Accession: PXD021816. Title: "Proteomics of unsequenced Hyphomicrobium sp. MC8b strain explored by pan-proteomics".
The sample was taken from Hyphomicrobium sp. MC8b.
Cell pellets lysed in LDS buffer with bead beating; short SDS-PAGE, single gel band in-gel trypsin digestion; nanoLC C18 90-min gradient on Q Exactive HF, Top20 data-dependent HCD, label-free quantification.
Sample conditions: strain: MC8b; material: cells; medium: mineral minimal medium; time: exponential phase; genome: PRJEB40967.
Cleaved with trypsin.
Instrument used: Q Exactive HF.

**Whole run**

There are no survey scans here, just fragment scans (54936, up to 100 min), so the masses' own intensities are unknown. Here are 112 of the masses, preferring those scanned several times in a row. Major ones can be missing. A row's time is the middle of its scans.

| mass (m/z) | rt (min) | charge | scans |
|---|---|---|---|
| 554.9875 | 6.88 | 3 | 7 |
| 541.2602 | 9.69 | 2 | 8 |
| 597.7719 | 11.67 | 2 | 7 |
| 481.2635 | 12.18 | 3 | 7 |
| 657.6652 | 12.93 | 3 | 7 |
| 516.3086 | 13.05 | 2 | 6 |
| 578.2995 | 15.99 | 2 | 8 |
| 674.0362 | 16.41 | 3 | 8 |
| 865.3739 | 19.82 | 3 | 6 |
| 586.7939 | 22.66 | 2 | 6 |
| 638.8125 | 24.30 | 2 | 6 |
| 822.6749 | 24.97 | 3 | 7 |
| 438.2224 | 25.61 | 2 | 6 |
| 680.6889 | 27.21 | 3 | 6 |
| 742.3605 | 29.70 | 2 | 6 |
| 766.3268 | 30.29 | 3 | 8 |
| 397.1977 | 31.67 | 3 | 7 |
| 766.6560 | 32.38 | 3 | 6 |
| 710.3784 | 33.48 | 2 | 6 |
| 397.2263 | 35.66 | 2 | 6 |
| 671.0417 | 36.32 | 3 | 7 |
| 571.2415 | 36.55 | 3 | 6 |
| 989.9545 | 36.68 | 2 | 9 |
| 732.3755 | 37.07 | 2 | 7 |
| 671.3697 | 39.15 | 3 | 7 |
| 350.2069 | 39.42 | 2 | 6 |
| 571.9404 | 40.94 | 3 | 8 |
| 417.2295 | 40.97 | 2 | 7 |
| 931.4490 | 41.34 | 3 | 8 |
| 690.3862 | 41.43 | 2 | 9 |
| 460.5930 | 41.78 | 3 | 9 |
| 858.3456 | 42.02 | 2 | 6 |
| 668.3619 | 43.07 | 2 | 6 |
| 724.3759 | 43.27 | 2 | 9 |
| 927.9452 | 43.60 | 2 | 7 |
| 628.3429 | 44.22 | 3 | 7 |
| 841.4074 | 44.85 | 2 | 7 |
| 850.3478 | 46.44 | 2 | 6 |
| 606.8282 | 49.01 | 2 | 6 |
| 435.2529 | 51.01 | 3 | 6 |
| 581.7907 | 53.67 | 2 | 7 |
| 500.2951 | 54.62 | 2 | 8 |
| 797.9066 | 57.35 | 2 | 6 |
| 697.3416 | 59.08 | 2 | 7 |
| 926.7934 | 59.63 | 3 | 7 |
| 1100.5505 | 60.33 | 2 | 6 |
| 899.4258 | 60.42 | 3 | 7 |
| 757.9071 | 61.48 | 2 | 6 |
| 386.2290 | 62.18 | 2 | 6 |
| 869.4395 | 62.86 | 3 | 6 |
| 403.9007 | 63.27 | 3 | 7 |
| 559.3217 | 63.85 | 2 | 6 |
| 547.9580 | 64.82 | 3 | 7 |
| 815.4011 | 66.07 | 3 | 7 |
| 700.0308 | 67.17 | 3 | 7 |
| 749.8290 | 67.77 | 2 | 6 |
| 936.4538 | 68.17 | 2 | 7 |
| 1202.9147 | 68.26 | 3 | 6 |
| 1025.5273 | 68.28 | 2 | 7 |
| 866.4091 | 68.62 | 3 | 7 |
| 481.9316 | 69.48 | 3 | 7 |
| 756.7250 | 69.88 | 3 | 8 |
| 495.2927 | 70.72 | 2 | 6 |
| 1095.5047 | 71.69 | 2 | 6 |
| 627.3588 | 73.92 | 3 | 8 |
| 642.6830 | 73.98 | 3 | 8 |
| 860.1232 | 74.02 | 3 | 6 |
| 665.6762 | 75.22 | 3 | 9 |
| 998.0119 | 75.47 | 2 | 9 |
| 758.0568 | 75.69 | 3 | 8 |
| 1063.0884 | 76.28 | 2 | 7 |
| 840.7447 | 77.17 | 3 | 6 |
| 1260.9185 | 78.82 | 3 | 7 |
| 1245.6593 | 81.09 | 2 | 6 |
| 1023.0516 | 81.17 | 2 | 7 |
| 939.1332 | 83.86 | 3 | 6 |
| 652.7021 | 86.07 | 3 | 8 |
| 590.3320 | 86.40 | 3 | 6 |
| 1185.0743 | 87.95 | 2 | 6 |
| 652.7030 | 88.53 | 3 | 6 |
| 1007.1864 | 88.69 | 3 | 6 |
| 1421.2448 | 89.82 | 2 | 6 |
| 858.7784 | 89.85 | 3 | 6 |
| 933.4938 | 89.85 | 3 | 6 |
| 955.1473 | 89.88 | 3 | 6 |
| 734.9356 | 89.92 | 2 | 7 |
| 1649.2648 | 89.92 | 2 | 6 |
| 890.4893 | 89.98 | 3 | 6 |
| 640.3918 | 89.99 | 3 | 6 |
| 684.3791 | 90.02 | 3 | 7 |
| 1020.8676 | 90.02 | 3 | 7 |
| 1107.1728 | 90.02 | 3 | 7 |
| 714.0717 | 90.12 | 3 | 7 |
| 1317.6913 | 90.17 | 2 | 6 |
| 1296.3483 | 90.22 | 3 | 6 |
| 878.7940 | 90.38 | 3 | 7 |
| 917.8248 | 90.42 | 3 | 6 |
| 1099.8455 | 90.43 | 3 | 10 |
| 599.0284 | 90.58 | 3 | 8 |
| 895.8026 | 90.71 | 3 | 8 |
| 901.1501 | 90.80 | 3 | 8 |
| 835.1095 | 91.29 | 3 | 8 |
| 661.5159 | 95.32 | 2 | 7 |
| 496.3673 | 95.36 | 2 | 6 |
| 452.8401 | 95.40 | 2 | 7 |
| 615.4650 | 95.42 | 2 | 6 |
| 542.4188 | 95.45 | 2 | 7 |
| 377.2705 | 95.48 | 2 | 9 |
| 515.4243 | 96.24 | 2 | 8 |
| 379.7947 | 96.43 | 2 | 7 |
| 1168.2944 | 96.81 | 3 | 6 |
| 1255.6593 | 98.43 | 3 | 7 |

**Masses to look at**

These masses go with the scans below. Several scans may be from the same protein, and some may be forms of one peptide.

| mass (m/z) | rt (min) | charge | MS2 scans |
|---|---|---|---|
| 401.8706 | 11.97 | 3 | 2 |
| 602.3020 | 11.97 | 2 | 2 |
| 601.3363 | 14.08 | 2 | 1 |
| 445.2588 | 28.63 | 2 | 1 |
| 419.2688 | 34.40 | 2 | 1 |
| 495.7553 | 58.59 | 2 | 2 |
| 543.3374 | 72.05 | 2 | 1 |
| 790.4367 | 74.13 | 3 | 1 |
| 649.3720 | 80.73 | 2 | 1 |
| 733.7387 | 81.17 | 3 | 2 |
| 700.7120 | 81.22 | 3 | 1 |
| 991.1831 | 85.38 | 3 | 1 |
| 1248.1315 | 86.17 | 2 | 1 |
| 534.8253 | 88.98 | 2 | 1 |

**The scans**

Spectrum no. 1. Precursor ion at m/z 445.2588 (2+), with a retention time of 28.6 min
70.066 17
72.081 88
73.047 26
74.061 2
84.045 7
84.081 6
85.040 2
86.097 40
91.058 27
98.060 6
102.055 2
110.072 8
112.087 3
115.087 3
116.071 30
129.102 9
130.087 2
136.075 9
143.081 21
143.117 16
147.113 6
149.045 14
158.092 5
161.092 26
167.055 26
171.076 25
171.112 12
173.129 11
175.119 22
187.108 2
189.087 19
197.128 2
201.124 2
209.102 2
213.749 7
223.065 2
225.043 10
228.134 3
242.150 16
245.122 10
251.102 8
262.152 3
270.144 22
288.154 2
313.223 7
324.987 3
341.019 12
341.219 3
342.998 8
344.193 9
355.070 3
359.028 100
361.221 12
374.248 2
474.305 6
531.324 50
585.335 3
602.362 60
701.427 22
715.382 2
Ion assignments: 72.081 imm V, 602.362 y6, 531.324 y5, 86.097 imm L/I, 161.092 a2, 171.076 b2-H2O, 270.144 b3-H2O, 701.427 y7, 175.119 y1, 189.087 b2, 242.150 AGI internal, 143.117 VA-CO internal, 171.112 VA internal, 361.221 y3, 173.129 TV-CO internal, 245.122 y2-NH3, 344.193 y3-NH3, 474.305 y4, 158.092 y1-NH3, 228.134 VAG internal, 112.087 imm R-NH3, 262.152 y2, 341.219 VAGI internal, 585.335 y6-NH3, 288.154 b3, 187.108 VS internal, 201.124 TV internal, 74.061 imm T
Call: STVAGIVSR
How sure: secure
Protein: DNA-binding transcriptional regulator, MarR family (SAMN04488557_4168, A0A1I7NWV9, Hyphomicrobium facile)

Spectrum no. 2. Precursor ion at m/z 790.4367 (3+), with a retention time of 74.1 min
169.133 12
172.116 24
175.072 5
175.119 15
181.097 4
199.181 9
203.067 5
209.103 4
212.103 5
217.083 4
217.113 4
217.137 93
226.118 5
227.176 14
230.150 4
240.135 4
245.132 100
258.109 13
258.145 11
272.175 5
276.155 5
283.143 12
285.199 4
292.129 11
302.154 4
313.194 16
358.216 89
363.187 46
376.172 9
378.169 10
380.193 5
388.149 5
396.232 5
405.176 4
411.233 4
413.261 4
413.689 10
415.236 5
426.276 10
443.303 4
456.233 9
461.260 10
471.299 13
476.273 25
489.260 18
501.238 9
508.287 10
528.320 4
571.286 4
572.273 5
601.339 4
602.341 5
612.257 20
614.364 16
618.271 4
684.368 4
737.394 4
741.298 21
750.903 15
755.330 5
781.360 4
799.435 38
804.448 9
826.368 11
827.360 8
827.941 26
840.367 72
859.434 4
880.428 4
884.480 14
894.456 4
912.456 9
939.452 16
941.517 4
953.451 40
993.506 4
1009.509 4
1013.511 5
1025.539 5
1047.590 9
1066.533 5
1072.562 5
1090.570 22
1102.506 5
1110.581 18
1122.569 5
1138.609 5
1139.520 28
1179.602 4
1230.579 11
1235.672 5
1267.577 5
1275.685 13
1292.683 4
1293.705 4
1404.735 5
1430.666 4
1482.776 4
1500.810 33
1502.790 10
Ion assignments: 245.132 b2, 217.137 a2, 358.216 b3, 363.187 y3, 799.435 y16²⁺, 1500.810 y15, 827.941 y17²⁺, 476.273 y4, 1090.570 y10, 489.260 b4, 750.903 y15²⁺, 227.176 IL internal, 884.480 y18²⁺, 471.299 ILML internal, 1275.685 y12, 258.145 y2-H2O, 508.287 PPGAGK internal, 461.260 a4, 199.181 IL-CO internal, 1047.590 b21²⁺, 804.448 y7, 380.193 PPGAG internal, 602.341 b5, 226.118 PGA internal, 276.155 y2, 415.236 MLLG internal, 1072.562 y10-H2O, 217.083 SE internal, 411.233 PGAGK internal, 1482.776 y15-H2O
Call: MILMLLGPPGAGKGTQSQLISEK
How sure: secure
Protein: a variant or close relative of Adenylate kinase (adk, A0A1I7NCN8, Hyphomicrobium facile)

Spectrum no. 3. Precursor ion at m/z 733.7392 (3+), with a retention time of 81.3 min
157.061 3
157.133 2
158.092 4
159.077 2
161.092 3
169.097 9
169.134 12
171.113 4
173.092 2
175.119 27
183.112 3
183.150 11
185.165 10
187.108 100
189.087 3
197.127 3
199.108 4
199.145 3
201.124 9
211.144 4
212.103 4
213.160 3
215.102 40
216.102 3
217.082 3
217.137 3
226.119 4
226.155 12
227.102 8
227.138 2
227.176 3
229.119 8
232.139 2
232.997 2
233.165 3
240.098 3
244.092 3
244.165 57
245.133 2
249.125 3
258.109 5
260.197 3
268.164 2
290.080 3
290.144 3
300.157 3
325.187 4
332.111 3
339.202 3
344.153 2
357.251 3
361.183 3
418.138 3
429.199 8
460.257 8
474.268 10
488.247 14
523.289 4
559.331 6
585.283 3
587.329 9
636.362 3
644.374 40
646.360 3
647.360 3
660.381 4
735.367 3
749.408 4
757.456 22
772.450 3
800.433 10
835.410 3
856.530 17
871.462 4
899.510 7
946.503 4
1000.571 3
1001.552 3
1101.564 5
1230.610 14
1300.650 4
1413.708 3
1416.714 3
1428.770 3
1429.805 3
Ion assignments: 644.374 y6, 175.119 y1, 757.456 y7, 856.530 y8, 1230.610 b12, 800.433 b8, 474.268 y4, 899.510 b9, 1101.564 b11, 258.109 AEG internal, 158.092 y1-NH3, 290.144 y2, 361.183 y3, 240.098 AEG-H2O internal, 300.157 IAD internal, 332.111 SDE internal, 244.092 EGG internal, 344.153 y3-NH3
Call: KIMAEGGLVSDEIVIGIIADR
How sure: secure
Protein: Adenylate kinase (adk, A0A1I7NCN8, Hyphomicrobium facile)

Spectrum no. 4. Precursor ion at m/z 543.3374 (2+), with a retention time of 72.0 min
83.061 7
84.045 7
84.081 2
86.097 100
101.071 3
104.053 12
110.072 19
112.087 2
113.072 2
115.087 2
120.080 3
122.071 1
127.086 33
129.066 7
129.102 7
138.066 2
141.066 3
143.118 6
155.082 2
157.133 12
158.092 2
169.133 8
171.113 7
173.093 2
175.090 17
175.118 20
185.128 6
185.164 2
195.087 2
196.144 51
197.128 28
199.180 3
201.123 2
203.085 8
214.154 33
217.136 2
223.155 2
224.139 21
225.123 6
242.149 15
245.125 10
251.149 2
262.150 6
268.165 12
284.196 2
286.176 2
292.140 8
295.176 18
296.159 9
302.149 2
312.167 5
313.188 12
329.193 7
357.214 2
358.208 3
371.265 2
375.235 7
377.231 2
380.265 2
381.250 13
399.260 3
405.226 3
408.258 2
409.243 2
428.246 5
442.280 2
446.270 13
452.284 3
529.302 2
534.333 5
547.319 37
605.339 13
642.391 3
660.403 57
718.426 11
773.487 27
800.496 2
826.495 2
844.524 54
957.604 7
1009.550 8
Ion assignments: 86.097 imm L/I, 660.403 y6, 844.524 y8, 547.319 y5, 214.154 a2, 773.487 y7, 224.139 b2-H2O, 175.118 y1, 295.176 b3-H2O, 242.149 b2, 446.270 y4, 313.188 b3, 157.133 LA-CO internal, 268.165 LTA-H2O internal, 245.125 y2-NH3, 296.159 b3-NH3, 957.604 y9, 375.235 y3, 84.045 imm Q-NH3, 225.123 b2-NH3, 185.128 LA internal, 262.150 y2, 534.333 p-H2O²⁺, 642.391 y6-H2O, 101.071 a1, 358.208 y3-NH3, 399.260 AILT internal, 158.092 y1-NH3, 286.176 LTA internal, 408.258 b4-H2O, 155.082 TA-H2O internal, 409.243 b4-NH3, 112.087 imm R-NH3, 173.093 TA internal, 201.123 IS internal
Call: QLAILTAISR
How sure: secure
Protein: DNA-binding transcriptional regulator, MarR family (SAMN04488557_4168, A0A1I7NWV9, Hyphomicrobium facile)
Likely also present: AMLGIMPGHIYLPGR (3+), giving 203.085 b2, 329.193 y3, 442.280 y4, 605.339 y5, 718.426 y6, 1009.550 y9

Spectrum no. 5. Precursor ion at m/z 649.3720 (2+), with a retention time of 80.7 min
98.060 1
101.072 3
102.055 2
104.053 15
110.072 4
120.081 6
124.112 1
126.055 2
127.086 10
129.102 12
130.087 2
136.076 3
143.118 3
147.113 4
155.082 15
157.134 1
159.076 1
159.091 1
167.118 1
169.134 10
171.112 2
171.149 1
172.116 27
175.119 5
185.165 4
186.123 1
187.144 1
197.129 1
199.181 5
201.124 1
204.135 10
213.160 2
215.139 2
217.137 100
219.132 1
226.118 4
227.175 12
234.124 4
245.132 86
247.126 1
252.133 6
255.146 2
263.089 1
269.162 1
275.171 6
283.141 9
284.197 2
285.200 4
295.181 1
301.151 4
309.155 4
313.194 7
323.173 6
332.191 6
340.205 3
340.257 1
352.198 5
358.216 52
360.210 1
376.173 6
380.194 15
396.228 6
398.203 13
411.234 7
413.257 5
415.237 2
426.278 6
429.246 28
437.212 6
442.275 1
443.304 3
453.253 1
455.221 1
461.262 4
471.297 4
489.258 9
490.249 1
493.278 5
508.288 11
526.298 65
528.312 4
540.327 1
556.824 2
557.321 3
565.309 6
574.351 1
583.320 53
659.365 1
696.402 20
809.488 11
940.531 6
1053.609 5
Compared with scan 2, this peptide measures about 1071.56 Da lighter. Shared peaks include that scan's b2, b3 and b4. Moved by the same mass: scan 2's y15 to 429.246 (y5 here).
Ion assignments: 217.137 a2, 245.132 b2, 526.298 y6, 583.320 y7, 358.216 b3, 429.246 y5, 696.402 y8, 155.082 GP internal, 104.053 imm M, 380.194 PPGAG internal, 129.102 y1-H2O, 227.175 IL internal, 809.488 y9, 127.086 GP-CO internal, 204.135 y2, 283.141 PGAG internal, 489.258 b4, 323.173 PPGA internal, 940.531 y10, 275.171 y3, 332.191 y4, 252.133 GPP internal, 199.181 IL-CO internal, 1053.609 y11, 147.113 y1, 471.297 ILML internal, 461.262 a4, 226.118 PGA internal, 309.155 GPPG internal, 340.205 b3-H2O, 143.118 LG-CO internal, 284.197 LLG internal, 415.237 MLLG internal, 171.112 LG internal, 130.087 y1-NH3, 186.123 y2-H2O
Call: MILMLLGPPGAGK
How sure: secure
Protein: Adenylate kinase (adk, A0A1I7NCN8, Hyphomicrobium facile)

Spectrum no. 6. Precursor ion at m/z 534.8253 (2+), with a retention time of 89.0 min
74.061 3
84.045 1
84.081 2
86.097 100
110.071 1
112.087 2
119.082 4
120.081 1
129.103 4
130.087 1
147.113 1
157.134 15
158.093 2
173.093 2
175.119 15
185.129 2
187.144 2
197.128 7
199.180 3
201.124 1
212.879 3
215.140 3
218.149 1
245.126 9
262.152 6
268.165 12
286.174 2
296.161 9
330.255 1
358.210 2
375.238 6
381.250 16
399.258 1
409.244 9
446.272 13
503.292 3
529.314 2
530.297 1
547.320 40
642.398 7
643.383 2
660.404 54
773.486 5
Against scan 4, the neutral mass is about 17.02 Da lighter. The peaks in common include that scan's y1, y2, y3, y4, y5, y6 and y7. Shifted by that mass: that scan's b3 to 296.161.
Ion assignments: 86.097 imm L/I, 660.404 y6, 547.320 y5, 381.250 a4, 175.119 y1, 157.134 LA-CO internal, 446.272 y4, 268.165 a3, 245.126 y2-NH3, 409.244 b4, 296.161 b3, 197.128 a2, 642.398 y6-H2O, 262.152 y2, 375.238 y3, 773.486 y7, 74.061 imm T, 215.140 LT internal, 185.129 LA internal, 173.093 TA internal, 286.174 LTA internal, 358.210 y3-NH3, 643.383 y6-NH3, 529.314 y5-H2O, 187.144 LT-CO internal, 158.093 y1-NH3, 112.087 imm R-NH3, 84.045 a1, 530.297 y5-NH3, 201.124 IS internal, 399.258 AILT internal
Call: [Gln->pyro-Glu]-QLAILTAISR
How sure: secure
Protein: DNA-binding transcriptional regulator, MarR family (SAMN04488557_4168, A0A1I7NWV9, Hyphomicrobium facile)

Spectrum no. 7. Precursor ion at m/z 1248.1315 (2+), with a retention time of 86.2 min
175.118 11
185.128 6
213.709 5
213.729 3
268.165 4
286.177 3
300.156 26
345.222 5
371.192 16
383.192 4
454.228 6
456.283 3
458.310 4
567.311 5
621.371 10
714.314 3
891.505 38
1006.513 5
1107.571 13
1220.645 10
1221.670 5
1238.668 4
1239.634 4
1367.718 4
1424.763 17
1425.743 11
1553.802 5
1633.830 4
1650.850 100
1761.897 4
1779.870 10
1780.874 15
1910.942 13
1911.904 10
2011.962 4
Ion assignments: 1650.850 y15, 300.156 b3, 371.192 b4, 1780.874 y16 M+1, 1910.942 y17, 1425.743 y13, 175.118 y1, 1779.870 y16, 621.371 y5, 185.128 b2, 1221.670 y11, 567.311 b6-H2O, 345.222 y3, 1006.513 y18²⁺, 1553.802 y14, 458.310 y4, 268.165 ALT-H2O internal, 1239.634 p-NH3²⁺, 1633.830 y15-NH3, 2011.962 y18, 1761.897 y16-H2O, 286.177 ALT internal
Call: ALDALTMEPQGFITDDGVYLGLR
How sure: secure
Protein: TIGR02302 family protein (SAMN04488557_0054, A0A1I7MTP8, Hyphomicrobium facile)

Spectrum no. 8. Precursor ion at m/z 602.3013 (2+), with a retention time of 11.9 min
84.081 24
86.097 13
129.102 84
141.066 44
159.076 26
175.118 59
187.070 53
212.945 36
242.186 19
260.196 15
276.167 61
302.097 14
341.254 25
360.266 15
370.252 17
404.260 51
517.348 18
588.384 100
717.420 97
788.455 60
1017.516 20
Ion assignments: 588.384 y5, 717.420 y6, 276.167 y2, 788.455 y7, 175.118 y1, 187.070 b2, 404.260 y3, 159.076 a2, 84.081 imm K-NH3, 1017.516 y9, 242.186 LK internal, 517.348 y4, 302.097 b3, 86.097 imm L/I
Call: ADDNAEALKTR
How sure: secure
Protein: Adenylate kinase (adk, A0A1I7NCN8, Hyphomicrobium facile)

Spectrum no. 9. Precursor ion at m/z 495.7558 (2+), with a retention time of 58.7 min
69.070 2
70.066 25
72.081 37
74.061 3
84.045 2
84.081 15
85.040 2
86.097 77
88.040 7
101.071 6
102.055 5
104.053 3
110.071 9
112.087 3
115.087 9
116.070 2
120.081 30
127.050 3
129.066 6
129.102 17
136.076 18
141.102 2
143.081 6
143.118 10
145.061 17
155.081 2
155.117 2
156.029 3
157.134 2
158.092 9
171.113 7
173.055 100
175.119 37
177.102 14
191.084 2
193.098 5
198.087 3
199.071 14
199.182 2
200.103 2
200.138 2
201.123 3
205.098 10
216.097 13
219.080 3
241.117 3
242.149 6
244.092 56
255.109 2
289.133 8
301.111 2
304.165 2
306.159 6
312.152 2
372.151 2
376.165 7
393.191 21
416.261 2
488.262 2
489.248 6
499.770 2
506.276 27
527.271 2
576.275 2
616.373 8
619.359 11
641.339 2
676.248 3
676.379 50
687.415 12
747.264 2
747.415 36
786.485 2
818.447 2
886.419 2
Ion assignments: 173.055 b2, 86.097 imm L/I, 244.092 b3, 676.379 y6, 175.119 y1, 747.415 y7, 506.276 y4, 393.191 y3, 145.061 a2, 216.097 a3, 619.359 y5, 143.118 GL-CO internal, 158.092 y1-NH3, 115.087 AA-CO internal, 88.040 a1, 171.113 GL internal, 376.165 y3-NH3, 129.066 GA internal, 242.149 AGL internal, 489.248 y4-NH3, 101.071 GA-CO internal, 143.081 AA internal, 104.053 imm M, 112.087 imm R-NH3, 219.080 AM[Oxidation] internal, 200.103 GAA internal, 372.151 b5, 488.262 y4-H2O, 818.447 y8, 191.084 AM[Oxidation]-CO internal
Call: DGAAGLLAM[Oxidation]R
How sure: secure
Protein: Protein-glutamate methylesterase/protein-glutamine glutaminase (cheB, A0A1I7NR80, Hyphomicrobium facile)

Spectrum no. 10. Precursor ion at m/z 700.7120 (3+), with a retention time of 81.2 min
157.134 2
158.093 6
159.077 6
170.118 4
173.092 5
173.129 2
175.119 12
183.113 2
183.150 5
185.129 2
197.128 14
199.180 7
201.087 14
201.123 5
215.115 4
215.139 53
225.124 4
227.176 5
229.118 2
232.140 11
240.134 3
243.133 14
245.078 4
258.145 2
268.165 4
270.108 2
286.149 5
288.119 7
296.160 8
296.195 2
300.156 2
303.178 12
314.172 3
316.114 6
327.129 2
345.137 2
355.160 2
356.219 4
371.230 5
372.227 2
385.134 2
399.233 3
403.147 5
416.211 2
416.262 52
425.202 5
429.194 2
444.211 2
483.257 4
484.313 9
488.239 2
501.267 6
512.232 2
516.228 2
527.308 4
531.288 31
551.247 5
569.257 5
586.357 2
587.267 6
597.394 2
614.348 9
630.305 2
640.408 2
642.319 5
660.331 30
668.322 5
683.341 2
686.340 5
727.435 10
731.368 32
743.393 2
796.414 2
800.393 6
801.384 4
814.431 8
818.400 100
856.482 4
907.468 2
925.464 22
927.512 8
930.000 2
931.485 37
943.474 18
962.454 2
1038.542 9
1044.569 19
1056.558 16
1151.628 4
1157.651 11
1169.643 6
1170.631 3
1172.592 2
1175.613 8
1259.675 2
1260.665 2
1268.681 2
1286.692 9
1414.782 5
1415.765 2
Ion assignments: 818.400 y8, 215.139 a2, 416.262 y4, 931.485 y9, 731.368 y7, 531.288 y5, 660.331 y6, 925.464 b9-H2O, 1044.569 y10, 943.474 b9, 1056.558 b10, 201.087 AE internal, 243.133 b2, 303.178 y3, 175.119 y1, 232.140 y2, 1157.651 y11, 1286.692 y12, 1038.542 b10-H2O, 484.313 KEIL internal, 814.431 b8, 296.160 b3-H2O, 199.180 IL-CO internal, 288.119 AES internal, 158.093 y1-NH3, 1169.643 b11, 800.393 y8-H2O, 159.077 SA internal, 587.267 b6, 316.114 AED internal, 201.123 IS internal, 403.147 SAED internal, 642.319 y6-H2O, 1414.782 y13, 286.149 y3-NH3, 569.257 b6-H2O, 686.340 b7, 668.322 b7-H2O, 371.230 KEI internal, 227.176 IL internal, 425.202 b4-H2O, 173.092 AE-CO internal, 245.078 ED internal, 1151.628 b11-H2O, 215.115 y2-NH3, 356.219 EIL internal, 225.124 b2-H2O, 399.233 y4-NH3, 240.134 KE-H2O internal, 314.172 b3, 183.113 IS-H2O internal, 258.145 KE internal, 300.156 DLA internal, 185.129 LA internal, 229.118 DL internal, 1268.681 y12-H2O, 372.227 SGVK internal, 173.129 IS-CO internal, 270.108 AES-H2O internal, 157.134 LA-CO internal, 796.414 b8-H2O, 512.232 b5-H2O
Call: ELAESGVKEILISAEDLAGR
How sure: secure

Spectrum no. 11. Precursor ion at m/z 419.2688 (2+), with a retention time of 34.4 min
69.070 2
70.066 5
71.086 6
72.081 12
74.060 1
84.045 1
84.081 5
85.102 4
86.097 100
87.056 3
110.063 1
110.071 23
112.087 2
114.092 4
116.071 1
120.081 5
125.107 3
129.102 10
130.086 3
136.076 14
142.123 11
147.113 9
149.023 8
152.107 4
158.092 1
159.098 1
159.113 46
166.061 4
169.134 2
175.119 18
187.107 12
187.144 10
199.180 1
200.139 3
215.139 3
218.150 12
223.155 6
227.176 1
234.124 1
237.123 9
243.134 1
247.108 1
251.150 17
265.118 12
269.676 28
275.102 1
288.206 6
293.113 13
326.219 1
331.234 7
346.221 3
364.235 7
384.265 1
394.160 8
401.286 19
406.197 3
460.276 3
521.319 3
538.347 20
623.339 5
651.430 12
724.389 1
Ion assignments: 86.097 imm L/I, 159.113 a2, 269.676 y4²⁺, 110.071 imm H, 538.347 y4, 401.286 y3, 175.119 y1, 251.150 IH internal, 187.107 b2, 651.430 y5, 72.081 imm V, 364.235 IHL internal, 223.155 IH-CO internal, 288.206 y2, 521.319 y4-NH3, 112.087 imm R-NH3, 158.092 y1-NH3, 326.219 y5²⁺, 199.180 LL-CO internal, 227.176 LL internal, 384.265 y3-NH3
Call: SVIHLLR
How sure: favoured
Protein: DNA-binding transcriptional regulator, MarR family (SAMN04488557_4168, A0A1I7NWV9, Hyphomicrobium facile), if the peptide is right
Likely also present: LTYELAK (2+), giving 147.113 y1, 215.139 b2, 218.150 y2, 331.234 y3, 460.276 y4, 623.339 y5, 724.389 y6

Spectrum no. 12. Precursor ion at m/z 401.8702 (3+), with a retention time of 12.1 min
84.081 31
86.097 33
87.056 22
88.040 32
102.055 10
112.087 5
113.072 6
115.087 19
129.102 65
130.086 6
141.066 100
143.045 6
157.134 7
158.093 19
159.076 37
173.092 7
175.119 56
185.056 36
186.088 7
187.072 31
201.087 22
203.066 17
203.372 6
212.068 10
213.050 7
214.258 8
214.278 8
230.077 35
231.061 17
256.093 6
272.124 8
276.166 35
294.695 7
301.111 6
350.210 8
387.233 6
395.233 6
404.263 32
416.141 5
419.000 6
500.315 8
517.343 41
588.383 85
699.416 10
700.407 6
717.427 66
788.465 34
The same neutral mass as scan 8, at another charge and at about the same time. Recurring here: that scan's b2, y1, y2, y3, y4, y5, y6 and y7.
Ion assignments: 588.383 y5, 717.427 y6, 175.119 y1, 517.343 y4, 159.076 a2, 230.077 DN internal, 276.166 y2, 788.465 y7, 86.097 imm L/I, 404.263 y3, 88.040 imm D, 187.072 b2, 84.081 imm K-NH3, 201.087 AE internal, 87.056 imm N, 158.093 y1-NH3, 231.061 DD internal, 203.066 DD-CO internal, 102.055 imm E, 699.416 y6-H2O, 500.315 y4-NH3, 350.210 y6-H2O²⁺, 272.124 AEA internal, 294.695 y5²⁺, 173.092 AE-CO internal, 186.088 NA internal, 387.233 y3-NH3, 416.141 b4, 112.087 imm R-NH3
Call: ADDNAEALKTR
How sure: secure
Protein: Adenylate kinase (adk, A0A1I7NCN8, Hyphomicrobium facile)

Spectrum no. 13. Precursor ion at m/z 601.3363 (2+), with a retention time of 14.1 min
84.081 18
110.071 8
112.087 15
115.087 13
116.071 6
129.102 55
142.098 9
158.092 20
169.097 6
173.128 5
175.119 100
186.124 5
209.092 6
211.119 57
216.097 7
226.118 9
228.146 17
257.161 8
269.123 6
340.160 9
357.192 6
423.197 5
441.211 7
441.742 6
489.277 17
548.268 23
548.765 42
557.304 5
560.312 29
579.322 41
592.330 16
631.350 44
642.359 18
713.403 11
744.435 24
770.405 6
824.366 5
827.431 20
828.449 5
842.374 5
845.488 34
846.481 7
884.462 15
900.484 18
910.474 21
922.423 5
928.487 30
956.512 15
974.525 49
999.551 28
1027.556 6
Ion assignments: 175.119 y1, 211.119 b2-NH3, 974.525 y10, 631.350 y7, 845.488 y9, 928.487 b10, 560.312 y6, 999.551 a11, 744.435 y8, 910.474 b10-H2O, 158.092 y1-NH3, 827.431 b9, 900.484 a10, 642.359 b6, 228.146 b2, 489.277 y5, 592.330 p-H2O²⁺, 956.512 y10-H2O, 112.087 imm R-NH3, 713.403 b7, 340.160 b3-NH3, 257.161 y2-NH3, 216.097 GGT internal, 441.211 b4-NH3, 1027.556 b11, 770.405 b8, 357.192 b3, 828.449 y9-NH3, 557.304 y11-NH3²⁺
Call: ARETIAAGGTVR
How sure: favoured
Alternatives: ARETLAAGGTVR (outside chance)
Mass alone cannot separate the I and L versions.
Protein: Adenylate kinase (adk, A0A1I7NCN8, Hyphomicrobium facile)

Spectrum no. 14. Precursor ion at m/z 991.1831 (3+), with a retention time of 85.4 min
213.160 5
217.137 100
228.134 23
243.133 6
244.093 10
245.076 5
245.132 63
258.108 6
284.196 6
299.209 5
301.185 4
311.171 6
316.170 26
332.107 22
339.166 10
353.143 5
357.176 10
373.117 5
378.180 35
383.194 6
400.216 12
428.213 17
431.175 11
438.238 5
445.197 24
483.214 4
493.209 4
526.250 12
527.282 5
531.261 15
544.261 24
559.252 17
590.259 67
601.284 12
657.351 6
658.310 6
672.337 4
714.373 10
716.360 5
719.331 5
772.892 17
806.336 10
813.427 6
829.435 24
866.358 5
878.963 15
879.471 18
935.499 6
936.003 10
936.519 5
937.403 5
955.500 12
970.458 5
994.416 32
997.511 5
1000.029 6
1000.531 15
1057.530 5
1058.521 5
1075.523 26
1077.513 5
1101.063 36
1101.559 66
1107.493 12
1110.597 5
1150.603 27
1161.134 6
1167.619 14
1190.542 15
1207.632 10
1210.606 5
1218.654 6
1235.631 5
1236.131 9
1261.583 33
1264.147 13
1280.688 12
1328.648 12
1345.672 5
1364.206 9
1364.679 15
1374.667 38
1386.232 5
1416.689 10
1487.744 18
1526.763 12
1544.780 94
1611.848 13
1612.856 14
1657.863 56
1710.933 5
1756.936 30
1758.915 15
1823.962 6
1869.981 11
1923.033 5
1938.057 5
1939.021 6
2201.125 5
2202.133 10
Ion assignments: 217.137 a2, 1544.780 y14, 590.259 y5, 1101.559 y20²⁺ M+1, 245.132 b2, 1657.863 y15, 1374.667 y12, 1101.063 y20²⁺, 378.180 y3, 1261.583 y11, 1756.936 y16, 1150.603 y21²⁺, 1075.523 y9, 316.170 b3, 829.435 y15²⁺, 228.134 GGL internal, 332.107 SDE internal, 879.471 y16²⁺ M+1, 1487.744 y13, 559.252 b6, 772.892 y14²⁺, 531.261 a6, 878.963 y16²⁺, 1190.542 y10, 1264.147 y24²⁺, 1526.763 y14-H2O, 1869.981 y17, 431.175 VSDE internal, 936.003 y17²⁺ M+1, 806.336 y7, 2202.133 y20 M+1, 357.176 EGGL internal, 244.093 EGG internal, 1236.131 y23²⁺ M+1, 1364.206 y26²⁺, 935.499 y17²⁺, 243.133 EI internal, 258.108 AEG internal, 284.196 IGI internal, 1000.029 y18²⁺, 245.076 DE internal, 213.160 LV internal, 373.117 PDC[Carbamidomethyl] internal, 1710.933 b17, 1235.631 y23²⁺, 2201.125 y20, 1057.530 y19²⁺, 493.209 y4, 672.337 b7
Call: IMAEGGLVSDEIVIGIIADRISEPDC[Carbamidomethyl]AK
How sure: probable
Protein: Adenylate kinase (adk, A0A1I7NCN8, Hyphomicrobium facile)

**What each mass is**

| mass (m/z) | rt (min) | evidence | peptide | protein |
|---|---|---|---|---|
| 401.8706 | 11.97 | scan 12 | ADDNAEALKTR | adk |
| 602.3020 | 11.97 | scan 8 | ADDNAEALKTR | adk |
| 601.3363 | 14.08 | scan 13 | ARETIAAGGTVR (I or L uncertain) | adk |
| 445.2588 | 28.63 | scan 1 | STVAGIVSR | DNA-binding transcriptional regulator, MarR family (A0A1I7NWV9) |
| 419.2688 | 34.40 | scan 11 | SVIHLLR (uncertain) | DNA-binding transcriptional regulator, MarR family (A0A1I7NWV9), if the peptide is right |
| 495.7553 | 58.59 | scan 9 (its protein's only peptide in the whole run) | DGAAGLLAM[Oxidation]R | cheB (rests on one peptide) |
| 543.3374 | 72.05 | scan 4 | QLAILTAISR | DNA-binding transcriptional regulator, MarR family (A0A1I7NWV9) |
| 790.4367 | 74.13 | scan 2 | MILMLLGPPGAGKGTQSQLISEK | a variant or close relative of adk |
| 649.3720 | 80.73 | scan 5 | MILMLLGPPGAGK | adk |
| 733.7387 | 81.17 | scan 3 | KIMAEGGLVSDEIVIGIIADR | adk |
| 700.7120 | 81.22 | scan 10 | ELAESGVKEILISAEDLAGR | - |
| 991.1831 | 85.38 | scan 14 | IMAEGGLVSDEIVIGIIADRISEPDC[Carbamidomethyl]AK | adk |
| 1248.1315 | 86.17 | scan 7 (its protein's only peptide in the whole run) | ALDALTMEPQGFITDDGVYLGLR | TIGR02302 family protein (A0A1I7MTP8) (rests on one peptide) |
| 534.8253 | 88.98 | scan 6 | [Gln->pyro-Glu]-QLAILTAISR | DNA-binding transcriptional regulator, MarR family (A0A1I7NWV9) |

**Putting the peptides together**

- Scans 1, 4 and 6: 2 peptides of DNA-binding transcriptional regulator, MarR family (SAMN04488557_4168, A0A1I7NWV9, Hyphomicrobium facile). These scans cover residues 41-50 and 68-76 of its 151 residues. Scan 11 may belong here too.
- Scans 2, 3, 5, 8, 12, 13 and 14: 6 peptides of Adenylate kinase (adk, A0A1I7NCN8, Hyphomicrobium facile) or of its close relatives.